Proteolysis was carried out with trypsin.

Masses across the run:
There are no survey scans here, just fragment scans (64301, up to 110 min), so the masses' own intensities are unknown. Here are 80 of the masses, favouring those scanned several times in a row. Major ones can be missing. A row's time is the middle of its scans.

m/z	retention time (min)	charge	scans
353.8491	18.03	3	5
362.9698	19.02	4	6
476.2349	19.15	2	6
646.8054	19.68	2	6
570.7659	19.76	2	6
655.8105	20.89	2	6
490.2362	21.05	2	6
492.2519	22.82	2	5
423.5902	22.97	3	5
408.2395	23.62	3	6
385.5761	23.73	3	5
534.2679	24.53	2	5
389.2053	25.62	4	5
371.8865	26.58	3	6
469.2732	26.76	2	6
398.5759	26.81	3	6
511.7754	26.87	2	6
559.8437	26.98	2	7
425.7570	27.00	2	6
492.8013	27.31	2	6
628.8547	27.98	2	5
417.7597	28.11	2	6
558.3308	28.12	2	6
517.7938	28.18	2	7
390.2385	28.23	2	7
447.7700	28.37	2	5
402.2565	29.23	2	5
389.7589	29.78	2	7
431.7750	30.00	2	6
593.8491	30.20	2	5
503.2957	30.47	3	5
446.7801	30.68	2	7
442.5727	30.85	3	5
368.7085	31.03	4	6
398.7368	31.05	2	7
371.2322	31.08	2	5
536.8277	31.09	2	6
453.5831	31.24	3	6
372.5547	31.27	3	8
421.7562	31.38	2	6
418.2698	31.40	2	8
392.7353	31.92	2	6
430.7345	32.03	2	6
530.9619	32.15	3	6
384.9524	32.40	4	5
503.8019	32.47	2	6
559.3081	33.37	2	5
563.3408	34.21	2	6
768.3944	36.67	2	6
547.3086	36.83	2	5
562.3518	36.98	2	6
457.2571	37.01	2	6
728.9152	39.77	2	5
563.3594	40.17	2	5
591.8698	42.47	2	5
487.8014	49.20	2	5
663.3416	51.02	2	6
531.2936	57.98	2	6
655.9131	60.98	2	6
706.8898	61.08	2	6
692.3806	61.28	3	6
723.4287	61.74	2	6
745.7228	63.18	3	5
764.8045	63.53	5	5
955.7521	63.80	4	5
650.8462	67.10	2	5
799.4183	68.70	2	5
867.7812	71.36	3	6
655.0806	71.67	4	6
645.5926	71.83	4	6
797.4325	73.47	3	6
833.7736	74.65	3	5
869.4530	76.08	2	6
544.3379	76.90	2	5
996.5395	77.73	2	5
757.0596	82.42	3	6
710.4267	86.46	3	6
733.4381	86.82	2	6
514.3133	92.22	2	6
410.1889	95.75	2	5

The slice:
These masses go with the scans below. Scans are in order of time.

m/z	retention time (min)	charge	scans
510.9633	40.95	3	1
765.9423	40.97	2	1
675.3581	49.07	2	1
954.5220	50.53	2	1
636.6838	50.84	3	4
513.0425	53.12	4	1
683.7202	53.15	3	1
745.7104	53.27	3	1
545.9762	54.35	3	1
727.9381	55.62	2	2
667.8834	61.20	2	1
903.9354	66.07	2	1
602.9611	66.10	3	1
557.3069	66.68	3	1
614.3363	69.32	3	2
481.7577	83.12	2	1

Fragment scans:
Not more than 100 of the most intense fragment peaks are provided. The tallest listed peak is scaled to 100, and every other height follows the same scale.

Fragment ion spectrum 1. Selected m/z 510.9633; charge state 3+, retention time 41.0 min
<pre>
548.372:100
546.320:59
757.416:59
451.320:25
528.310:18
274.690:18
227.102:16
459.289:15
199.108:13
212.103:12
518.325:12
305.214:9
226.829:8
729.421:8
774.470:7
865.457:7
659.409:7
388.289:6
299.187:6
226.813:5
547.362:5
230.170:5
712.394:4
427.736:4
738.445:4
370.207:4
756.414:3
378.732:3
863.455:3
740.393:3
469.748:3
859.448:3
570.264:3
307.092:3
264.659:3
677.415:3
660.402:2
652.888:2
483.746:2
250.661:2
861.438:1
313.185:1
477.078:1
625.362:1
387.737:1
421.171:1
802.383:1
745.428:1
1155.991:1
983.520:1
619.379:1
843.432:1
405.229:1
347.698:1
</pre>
Ions assigned:
m/z 451.320: y1
m/z 548.372: y2
m/z 274.690: y2(2+)
m/z 677.415: y3
m/z 774.470: y4
m/z 387.737: y4(2+)
m/z 459.289: b2
m/z 546.320: b3
m/z 757.416: b5
m/z 983.520: b7
m/z 659.409: y3-18
m/z 378.732: y4-18(2+)
m/z 528.310: b3-18
m/z 625.362: b4-18
m/z 740.393: b5-17
m/z 518.325: a3
m/z 729.421: a5
m/z 199.108: int(PE-28)
m/z 212.103: int(PN)
m/z 227.102: int(PE)
m/z 305.214: whole tag
Call: (tmtpro)-PGSPNPEPK(tmtpro) [confident]

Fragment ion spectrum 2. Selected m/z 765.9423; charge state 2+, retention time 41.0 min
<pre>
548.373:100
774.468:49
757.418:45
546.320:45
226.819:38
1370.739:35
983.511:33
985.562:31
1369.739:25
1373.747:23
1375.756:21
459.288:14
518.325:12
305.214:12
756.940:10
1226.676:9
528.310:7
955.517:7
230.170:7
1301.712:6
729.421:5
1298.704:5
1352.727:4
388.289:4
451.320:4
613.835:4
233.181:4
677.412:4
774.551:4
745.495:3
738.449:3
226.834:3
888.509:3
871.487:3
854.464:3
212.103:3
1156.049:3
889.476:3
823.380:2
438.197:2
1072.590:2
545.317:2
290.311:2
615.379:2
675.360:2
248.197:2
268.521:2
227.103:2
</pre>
Same neutral mass as scan 1, in a different charge state and at about the same time. Shared peaks include that scan's b2, b3, b5, b7, y1, y2, y3 and y4.
Ions assigned:
m/z 451.320: y1
m/z 548.373: y2
m/z 677.412: y3
m/z 774.468: y4
m/z 888.509: y5
m/z 985.562: y6
m/z 1072.590: y7
m/z 459.288: b2
m/z 546.320: b3
m/z 757.418: b5
m/z 854.464: b6
m/z 983.511: b7
m/z 871.487: y5-17
m/z 528.310: b3-18
m/z 518.325: a3
m/z 729.421: a5
m/z 955.517: a7
m/z 756.940: prec-18(2+)
m/z 212.103: int(PN)
m/z 227.103: int(PE)
m/z 438.197: int(PNPE)
m/z 305.214: whole tag
Call: (tmtpro)-PGSPNPEPK(tmtpro) [confident]

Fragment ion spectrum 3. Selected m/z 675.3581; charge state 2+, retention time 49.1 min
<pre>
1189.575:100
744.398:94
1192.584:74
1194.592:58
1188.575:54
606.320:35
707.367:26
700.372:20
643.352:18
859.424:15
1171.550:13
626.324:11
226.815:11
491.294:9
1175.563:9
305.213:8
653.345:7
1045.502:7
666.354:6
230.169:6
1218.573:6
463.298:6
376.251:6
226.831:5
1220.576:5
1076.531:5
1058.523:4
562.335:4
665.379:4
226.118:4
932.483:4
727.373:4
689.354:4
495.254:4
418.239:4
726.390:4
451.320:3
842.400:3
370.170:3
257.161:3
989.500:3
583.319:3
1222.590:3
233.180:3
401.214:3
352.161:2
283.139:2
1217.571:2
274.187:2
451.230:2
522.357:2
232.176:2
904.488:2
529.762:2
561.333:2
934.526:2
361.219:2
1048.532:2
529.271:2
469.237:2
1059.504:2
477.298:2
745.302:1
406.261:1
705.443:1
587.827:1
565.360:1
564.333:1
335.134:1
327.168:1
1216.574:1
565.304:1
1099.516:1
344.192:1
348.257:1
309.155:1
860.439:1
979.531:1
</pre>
Ions assigned:
m/z 274.187: y2
m/z 361.219: y3
m/z 418.239: y4
m/z 643.352: y6
m/z 744.398: y7
m/z 859.424: y8
m/z 491.294: b1
m/z 606.320: b2
m/z 707.367: b3
m/z 932.483: b5
m/z 989.500: b6
m/z 1076.531: b7
m/z 257.161: y2-17
m/z 344.192: y3-17
m/z 401.214: y4-17
m/z 529.271: y5-17
m/z 626.324: y6-17
m/z 726.390: y7-18
m/z 727.373: y7-17
m/z 842.400: y8-17
m/z 689.354: b3-18
m/z 1058.523: b7-18
m/z 1059.504: b7-17
m/z 463.298: a1
m/z 904.488: a5
m/z 1048.532: a7
m/z 666.354: prec-18(2+)
m/z 283.139: int(PQG)
m/z 309.155: int(TPQ-18)
m/z 327.168: int(TPQ)
m/z 370.170: int(PQGS)
m/z 469.237: int(PQGSV)
m/z 305.213: whole tag
Call: (tmtpro)-WDTPQGSVR [confident]

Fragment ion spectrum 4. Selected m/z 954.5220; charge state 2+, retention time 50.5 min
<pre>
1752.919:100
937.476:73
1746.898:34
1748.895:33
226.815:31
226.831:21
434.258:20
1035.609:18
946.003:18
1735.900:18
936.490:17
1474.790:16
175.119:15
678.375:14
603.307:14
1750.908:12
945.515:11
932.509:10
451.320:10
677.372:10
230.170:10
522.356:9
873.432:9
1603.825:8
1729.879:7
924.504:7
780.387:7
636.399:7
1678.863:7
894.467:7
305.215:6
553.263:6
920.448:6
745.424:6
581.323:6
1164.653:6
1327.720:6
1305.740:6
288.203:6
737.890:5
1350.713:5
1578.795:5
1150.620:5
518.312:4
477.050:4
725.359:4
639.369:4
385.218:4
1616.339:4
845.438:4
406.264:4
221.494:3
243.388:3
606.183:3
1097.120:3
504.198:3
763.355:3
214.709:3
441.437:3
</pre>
Ions assigned:
m/z 175.119: y1
m/z 603.307: y5
m/z 1035.609: y6
m/z 518.312: y6(2+)
m/z 1164.653: y7
m/z 1327.720: y8
m/z 1474.790: y9
m/z 737.890: y9(2+)
m/z 434.258: b1
m/z 581.323: b2
m/z 873.432: b4
m/z 1305.740: b5
m/z 406.264: a1
m/z 845.438: a4
m/z 945.515: prec-18(2+)
m/z 946.003: prec-17(2+)
m/z 305.215: whole tag
Call: (tmtpro)-EFYEK(tmtpro)PTTER [confident]

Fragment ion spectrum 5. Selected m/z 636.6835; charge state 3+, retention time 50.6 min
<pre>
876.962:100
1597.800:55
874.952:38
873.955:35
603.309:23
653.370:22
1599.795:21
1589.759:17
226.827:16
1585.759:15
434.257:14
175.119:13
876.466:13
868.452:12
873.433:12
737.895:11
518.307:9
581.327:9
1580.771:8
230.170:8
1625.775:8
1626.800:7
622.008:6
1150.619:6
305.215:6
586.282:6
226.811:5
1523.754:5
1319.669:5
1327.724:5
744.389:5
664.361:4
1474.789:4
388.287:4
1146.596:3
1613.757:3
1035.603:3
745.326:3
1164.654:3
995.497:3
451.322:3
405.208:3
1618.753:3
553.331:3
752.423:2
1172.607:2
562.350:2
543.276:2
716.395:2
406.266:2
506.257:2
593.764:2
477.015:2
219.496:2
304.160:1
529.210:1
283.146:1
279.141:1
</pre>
Same neutral mass as scan 4, in a different charge state and at about the same time. Shared peaks include scan 4's y1, y5, y6, y6(2+), y7, y8, y9 and y9(2+).
Ions assigned:
m/z 175.119: y1
m/z 304.160: y2
m/z 405.208: y3
m/z 506.257: y4
m/z 603.309: y5
m/z 1035.603: y6
m/z 518.307: y6(2+)
m/z 1164.654: y7
m/z 1327.724: y8
m/z 664.361: y8(2+)
m/z 1474.789: y9
m/z 737.895: y9(2+)
m/z 434.257: b1
m/z 581.327: b2
m/z 744.389: b3
m/z 873.433: b4
m/z 653.370: b5(2+)
m/z 752.423: b7(2+)
m/z 586.282: y5-17
m/z 406.266: a1
m/z 553.331: a2
m/z 716.395: a3
m/z 305.215: whole tag
Call: (tmtpro)-EFYEK(tmtpro)PTTER [confident]

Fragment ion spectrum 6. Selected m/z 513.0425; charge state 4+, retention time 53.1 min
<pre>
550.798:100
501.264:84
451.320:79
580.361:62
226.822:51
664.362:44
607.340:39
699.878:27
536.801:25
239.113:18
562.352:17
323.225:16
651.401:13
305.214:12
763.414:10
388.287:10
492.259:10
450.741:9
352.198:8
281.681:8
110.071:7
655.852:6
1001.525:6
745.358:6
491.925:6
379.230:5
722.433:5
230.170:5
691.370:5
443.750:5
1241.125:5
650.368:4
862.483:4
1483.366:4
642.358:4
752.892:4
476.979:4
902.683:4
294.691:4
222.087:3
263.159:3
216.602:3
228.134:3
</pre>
Ions assigned:
m/z 451.320: y1
m/z 580.361: y2
m/z 651.401: y3
m/z 722.433: y4
m/z 379.230: b4(2+)
m/z 443.750: b5(2+)
m/z 1001.525: b6
m/z 501.264: b6(2+)
m/z 550.798: b7(2+)
m/z 607.340: b8(2+)
m/z 664.362: b9(2+)
m/z 699.878: b10(2+)
m/z 562.352: y2-18
m/z 281.681: y2-18(2+)
m/z 263.159: b2-18(2+)
m/z 492.259: b6-18(2+)
m/z 655.852: b9-17(2+)
m/z 691.370: b10-17(2+)
m/z 228.134: int(IN)
m/z 352.198: int(HLT)
m/z 110.071: Imm-H
m/z 305.214: whole tag
Call: (tmtpro)-THLTEDVINAAEK(tmtpro) [confident]

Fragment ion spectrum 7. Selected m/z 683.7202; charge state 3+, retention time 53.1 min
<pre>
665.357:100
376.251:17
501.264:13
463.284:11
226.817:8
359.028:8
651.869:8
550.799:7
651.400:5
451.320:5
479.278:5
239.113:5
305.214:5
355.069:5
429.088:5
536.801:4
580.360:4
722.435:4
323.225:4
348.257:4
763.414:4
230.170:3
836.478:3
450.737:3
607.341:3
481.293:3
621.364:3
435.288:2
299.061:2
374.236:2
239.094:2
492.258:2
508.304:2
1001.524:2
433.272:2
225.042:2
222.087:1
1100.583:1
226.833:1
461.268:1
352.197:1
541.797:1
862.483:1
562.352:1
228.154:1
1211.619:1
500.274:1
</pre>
Same neutral mass as scan 6, in a different charge state and at about the same time. Recurring here: scan 6's b6, b6(2+), b7(2+), b8(2+), y1, y2, y3 and y4.
Ions assigned:
m/z 451.320: y1
m/z 580.360: y2
m/z 651.400: y3
m/z 722.435: y4
m/z 836.478: y5
m/z 1001.524: b6
m/z 501.264: b6(2+)
m/z 1100.583: b7
m/z 550.799: b7(2+)
m/z 607.341: b8(2+)
m/z 562.352: y2-18
m/z 492.258: b6-18(2+)
m/z 541.797: b7-18(2+)
m/z 305.214: whole tag
Call: (tmtpro)-THLTEDVINAAEK(tmtpro) [confident]

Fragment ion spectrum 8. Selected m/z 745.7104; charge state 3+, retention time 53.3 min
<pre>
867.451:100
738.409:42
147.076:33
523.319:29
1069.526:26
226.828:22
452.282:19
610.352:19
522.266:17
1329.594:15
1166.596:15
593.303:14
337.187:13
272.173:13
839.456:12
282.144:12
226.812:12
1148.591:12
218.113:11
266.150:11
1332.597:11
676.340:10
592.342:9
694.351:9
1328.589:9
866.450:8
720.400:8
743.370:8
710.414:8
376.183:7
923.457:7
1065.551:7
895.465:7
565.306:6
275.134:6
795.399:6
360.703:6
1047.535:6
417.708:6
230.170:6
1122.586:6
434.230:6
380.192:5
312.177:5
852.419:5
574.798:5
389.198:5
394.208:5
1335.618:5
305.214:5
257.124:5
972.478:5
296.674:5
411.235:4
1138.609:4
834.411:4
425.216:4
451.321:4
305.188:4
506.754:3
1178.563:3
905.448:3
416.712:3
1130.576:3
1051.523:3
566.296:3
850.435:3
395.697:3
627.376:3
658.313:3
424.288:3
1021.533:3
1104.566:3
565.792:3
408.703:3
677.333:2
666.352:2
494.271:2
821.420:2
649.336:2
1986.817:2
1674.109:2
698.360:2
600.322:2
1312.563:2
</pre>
Ions assigned:
m/z 147.076: y1
m/z 218.113: y2
m/z 275.134: y3
m/z 376.183: y4
m/z 972.478: y11
m/z 1069.526: y12
m/z 452.282: b1
m/z 523.319: b2
m/z 610.352: b3
m/z 738.409: b4
m/z 867.451: b5
m/z 1065.551: b7
m/z 1166.596: b8
m/z 257.124: y3-18
m/z 658.313: y7-18
m/z 1051.523: y12-18
m/z 592.342: b3-18
m/z 720.400: b4-18
m/z 1047.535: b7-18
m/z 1148.591: b8-18
m/z 424.288: a1
m/z 710.414: a4
m/z 839.456: a5
m/z 1138.609: a8
m/z 266.150: int(PPA)
m/z 337.187: int(PPAA)
m/z 394.208: int(PPAAG)
m/z 425.216: int(PAAGQ)
m/z 522.266: int(PPAAGQ)
m/z 305.214: whole tag
Call: (tmtpro)-FASQEPTTPPAAGQATTGAQ [confident]

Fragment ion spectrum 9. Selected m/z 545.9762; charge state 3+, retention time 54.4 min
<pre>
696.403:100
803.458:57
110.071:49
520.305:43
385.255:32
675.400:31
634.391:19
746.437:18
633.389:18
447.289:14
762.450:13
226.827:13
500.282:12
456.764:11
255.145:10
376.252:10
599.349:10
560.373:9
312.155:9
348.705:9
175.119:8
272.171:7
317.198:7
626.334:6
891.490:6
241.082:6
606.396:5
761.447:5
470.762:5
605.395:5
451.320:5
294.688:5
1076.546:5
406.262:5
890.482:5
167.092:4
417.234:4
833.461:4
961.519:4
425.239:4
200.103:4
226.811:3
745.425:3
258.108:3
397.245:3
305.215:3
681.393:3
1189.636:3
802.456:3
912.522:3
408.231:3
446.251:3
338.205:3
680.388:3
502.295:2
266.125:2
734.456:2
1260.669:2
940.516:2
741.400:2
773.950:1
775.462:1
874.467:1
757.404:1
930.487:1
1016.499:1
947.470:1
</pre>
Ions assigned:
m/z 175.119: y1
m/z 272.171: y2
m/z 385.255: y3
m/z 500.282: y4
m/z 599.349: y5
m/z 696.403: y6
m/z 348.705: y6(2+)
m/z 833.461: y7
m/z 417.234: y7(2+)
m/z 890.482: y8
m/z 961.519: y9
m/z 1076.546: y10
m/z 1189.636: y11
m/z 1260.669: y12
m/z 376.252: b1
m/z 447.289: b2
m/z 560.373: b3
m/z 675.400: b4
m/z 746.437: b5
m/z 803.458: b6
m/z 940.516: b7
m/z 470.762: b7(2+)
m/z 626.334: b10(2+)
m/z 255.145: y2-17
m/z 408.231: y7-18(2+)
m/z 775.462: a6
m/z 912.522: a7
m/z 266.125: int(AGH)
m/z 312.155: int(PVD)
m/z 425.239: int(PVDL)
m/z 110.071: Imm-H
m/z 305.215: whole tag
Call: (tmtpro)-AALDAGHPVDLPR [confident]

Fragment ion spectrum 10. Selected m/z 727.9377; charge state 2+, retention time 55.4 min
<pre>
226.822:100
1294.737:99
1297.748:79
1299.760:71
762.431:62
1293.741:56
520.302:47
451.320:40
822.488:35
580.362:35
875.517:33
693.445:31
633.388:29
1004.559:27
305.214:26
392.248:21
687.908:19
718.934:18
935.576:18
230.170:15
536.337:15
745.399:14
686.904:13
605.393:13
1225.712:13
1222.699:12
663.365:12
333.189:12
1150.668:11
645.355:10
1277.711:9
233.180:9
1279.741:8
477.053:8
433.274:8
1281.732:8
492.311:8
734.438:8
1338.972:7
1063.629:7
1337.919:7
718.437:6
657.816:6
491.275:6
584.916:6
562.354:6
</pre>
Ions assigned:
m/z 451.320: y1
m/z 580.362: y2
m/z 693.445: y3
m/z 822.488: y4
m/z 935.576: y5
m/z 1063.629: y6
m/z 392.248: b1
m/z 520.302: b2
m/z 633.388: b3
m/z 762.431: b4
m/z 875.517: b5
m/z 1004.559: b6
m/z 562.354: y2-18
m/z 745.399: b4-17
m/z 492.311: a2
m/z 605.393: a3
m/z 734.438: a4
m/z 718.934: prec-18(2+)
m/z 305.214: whole tag
Call: (tmtpro)-SQIEIQ(deam)K(tmtpro) [confident]

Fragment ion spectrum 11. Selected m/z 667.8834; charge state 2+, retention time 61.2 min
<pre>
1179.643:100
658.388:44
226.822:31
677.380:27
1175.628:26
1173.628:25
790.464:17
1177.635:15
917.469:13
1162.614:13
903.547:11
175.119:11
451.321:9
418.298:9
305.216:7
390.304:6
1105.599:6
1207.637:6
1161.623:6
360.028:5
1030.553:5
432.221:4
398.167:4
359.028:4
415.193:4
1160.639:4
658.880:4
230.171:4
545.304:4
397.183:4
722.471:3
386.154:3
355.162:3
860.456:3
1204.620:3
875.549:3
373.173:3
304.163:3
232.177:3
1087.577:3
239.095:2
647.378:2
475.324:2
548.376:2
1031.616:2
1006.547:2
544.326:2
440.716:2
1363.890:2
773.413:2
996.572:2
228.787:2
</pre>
Ions assigned:
m/z 175.119: y1
m/z 304.163: y2
m/z 432.221: y3
m/z 545.304: y4
m/z 658.388: y5
m/z 773.413: y6
m/z 860.456: y7
m/z 917.469: y8
m/z 418.298: b1
m/z 475.324: b2
m/z 677.380: b4
m/z 790.464: b5
m/z 903.547: b6
m/z 1031.616: b7
m/z 1160.639: b8
m/z 415.193: y3-17
m/z 390.304: a1
m/z 875.549: a6
m/z 658.880: prec-18(2+)
m/z 373.173: int(GSDL)
m/z 305.216: whole tag
Call: (tmtpro)-LGSDLIQER [confident]

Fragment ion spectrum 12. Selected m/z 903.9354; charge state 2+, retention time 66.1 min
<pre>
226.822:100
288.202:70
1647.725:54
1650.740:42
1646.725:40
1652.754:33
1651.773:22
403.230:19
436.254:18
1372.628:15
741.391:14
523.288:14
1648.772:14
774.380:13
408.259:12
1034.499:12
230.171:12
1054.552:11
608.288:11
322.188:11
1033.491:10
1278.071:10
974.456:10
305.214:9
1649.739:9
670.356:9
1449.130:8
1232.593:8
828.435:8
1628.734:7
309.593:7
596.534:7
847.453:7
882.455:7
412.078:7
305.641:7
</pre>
Ions assigned:
m/z 288.202: y2
m/z 403.230: y3
m/z 774.380: y7
m/z 436.254: b1
m/z 523.288: b2
m/z 670.356: b3
m/z 741.391: b4
m/z 1033.491: b6
m/z 1232.593: b8
m/z 408.259: a1
m/z 305.214: whole tag
m/z 1034.499: b6 isotope
Call: (tmtpro)-MSFAYEAQGDDLR [confident]

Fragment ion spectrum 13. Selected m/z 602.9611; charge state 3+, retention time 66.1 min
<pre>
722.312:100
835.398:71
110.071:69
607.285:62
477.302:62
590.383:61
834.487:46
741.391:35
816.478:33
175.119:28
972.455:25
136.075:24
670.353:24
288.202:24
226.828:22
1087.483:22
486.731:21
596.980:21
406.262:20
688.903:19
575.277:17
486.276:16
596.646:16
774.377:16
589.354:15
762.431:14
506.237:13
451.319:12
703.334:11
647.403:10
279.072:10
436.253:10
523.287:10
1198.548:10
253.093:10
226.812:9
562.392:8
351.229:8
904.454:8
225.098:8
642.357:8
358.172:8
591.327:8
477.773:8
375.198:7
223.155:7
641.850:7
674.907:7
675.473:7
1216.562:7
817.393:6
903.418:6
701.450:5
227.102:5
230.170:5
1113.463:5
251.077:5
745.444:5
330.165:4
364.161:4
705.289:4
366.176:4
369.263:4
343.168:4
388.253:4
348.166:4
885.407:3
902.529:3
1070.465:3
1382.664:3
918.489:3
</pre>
The same neutral mass as scan 12, at another charge and at about the same time. Recurring here: scan 12's b1, b2, b3, b4, y2 and y7.
Ions assigned:
m/z 175.119: y1
m/z 288.202: y2
m/z 575.277: y5
m/z 703.334: y6
m/z 774.377: y7
m/z 903.418: y8
m/z 436.253: b1
m/z 523.287: b2
m/z 670.353: b3
m/z 741.391: b4
m/z 904.454: b5
m/z 343.168: y6-18(2+)
m/z 885.407: y8-18
m/z 642.357: a3
m/z 136.075: Imm-Y
Call: (tmtpro)-MSFAYEAQGDDLR [confident]

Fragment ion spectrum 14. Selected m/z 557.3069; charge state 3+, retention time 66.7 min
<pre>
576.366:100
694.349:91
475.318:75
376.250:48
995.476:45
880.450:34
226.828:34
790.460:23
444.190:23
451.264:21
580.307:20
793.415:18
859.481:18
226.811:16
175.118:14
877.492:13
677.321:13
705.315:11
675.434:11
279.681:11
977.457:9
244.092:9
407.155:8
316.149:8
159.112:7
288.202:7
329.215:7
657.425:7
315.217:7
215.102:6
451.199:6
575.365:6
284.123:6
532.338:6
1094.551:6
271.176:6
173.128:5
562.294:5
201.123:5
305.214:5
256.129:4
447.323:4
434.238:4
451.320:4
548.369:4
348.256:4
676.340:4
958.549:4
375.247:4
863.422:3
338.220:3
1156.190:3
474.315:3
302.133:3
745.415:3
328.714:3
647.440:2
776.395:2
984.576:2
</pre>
Ions assigned:
m/z 175.118: y1
m/z 288.202: y2
m/z 451.264: y3
m/z 580.307: y4
m/z 694.349: y5
m/z 793.415: y6
m/z 880.450: y7
m/z 995.476: y8
m/z 1094.551: y9
m/z 376.250: b1
m/z 475.318: b2
m/z 576.366: b3
m/z 675.434: b4
m/z 790.460: b5
m/z 877.492: b6
m/z 271.176: y2-17
m/z 434.238: y3-17
m/z 562.294: y4-18
m/z 676.340: y5-18
m/z 677.321: y5-17
m/z 776.395: y6-17
m/z 863.422: y7-17
m/z 977.457: y8-18
m/z 657.425: b4-18
m/z 859.481: b6-18
m/z 958.549: b7-18
m/z 348.256: a1
m/z 447.323: a2
m/z 548.369: a3
m/z 647.440: a4
m/z 173.128: int(VT-28)
m/z 201.123: int(VT)
m/z 215.102: int(VD)
m/z 244.092: int(NE)
m/z 284.123: int(VDS-18)
m/z 302.133: int(VDS)
m/z 316.149: int(TVD)
m/z 407.155: int(NEY)
m/z 305.214: whole tag
Call: (tmtpro)-AVTVDSVNEYIR [confident]

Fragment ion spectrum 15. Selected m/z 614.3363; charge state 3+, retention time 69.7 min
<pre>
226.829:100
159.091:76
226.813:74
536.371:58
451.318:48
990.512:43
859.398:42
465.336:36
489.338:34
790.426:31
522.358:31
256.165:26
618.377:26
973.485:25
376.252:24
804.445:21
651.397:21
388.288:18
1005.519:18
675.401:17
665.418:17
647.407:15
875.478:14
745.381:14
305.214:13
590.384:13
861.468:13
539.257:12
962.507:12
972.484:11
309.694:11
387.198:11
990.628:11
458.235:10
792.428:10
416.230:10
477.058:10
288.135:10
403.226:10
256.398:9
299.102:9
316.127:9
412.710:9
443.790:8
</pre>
Ions assigned:
m/z 451.318: y1
m/z 522.358: y2
m/z 651.397: y3
m/z 376.252: b1
m/z 489.338: b2
m/z 618.377: b3
m/z 675.401: b4
m/z 804.445: b5
m/z 875.478: b6
m/z 590.384: a3
m/z 647.407: a4
m/z 159.091: Imm-W
m/z 305.214: whole tag
Call: (tmtpro)-ALEGEAEWEAK(tmtpro) [confident]

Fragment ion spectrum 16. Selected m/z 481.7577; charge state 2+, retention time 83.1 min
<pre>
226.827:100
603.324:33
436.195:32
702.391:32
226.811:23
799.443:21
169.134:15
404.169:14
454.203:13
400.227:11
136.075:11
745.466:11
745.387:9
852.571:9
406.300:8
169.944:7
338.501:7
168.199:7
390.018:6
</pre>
Ions assigned: -
Call: no reliable match

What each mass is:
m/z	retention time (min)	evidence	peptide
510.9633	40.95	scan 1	(tmtpro)-PGSPNPEPK(tmtpro)
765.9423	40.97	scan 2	(tmtpro)-PGSPNPEPK(tmtpro)
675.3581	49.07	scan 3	(tmtpro)-WDTPQGSVR
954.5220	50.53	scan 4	(tmtpro)-EFYEK(tmtpro)PTTER
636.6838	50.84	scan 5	(tmtpro)-EFYEK(tmtpro)PTTER
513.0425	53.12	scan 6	(tmtpro)-THLTEDVINAAEK(tmtpro)
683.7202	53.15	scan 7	(tmtpro)-THLTEDVINAAEK(tmtpro)
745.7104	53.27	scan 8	(tmtpro)-FASQEPTTPPAAGQATTGAQ
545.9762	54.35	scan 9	(tmtpro)-AALDAGHPVDLPR
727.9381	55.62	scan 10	(tmtpro)-SQIEIQ(deam)K(tmtpro)
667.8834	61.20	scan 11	(tmtpro)-LGSDLIQER
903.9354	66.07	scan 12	(tmtpro)-MSFAYEAQGDDLR
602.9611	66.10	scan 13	(tmtpro)-MSFAYEAQGDDLR
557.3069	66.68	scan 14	(tmtpro)-AVTVDSVNEYIR
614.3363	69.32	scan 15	(tmtpro)-ALEGEAEWEAK(tmtpro)
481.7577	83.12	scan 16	not assigned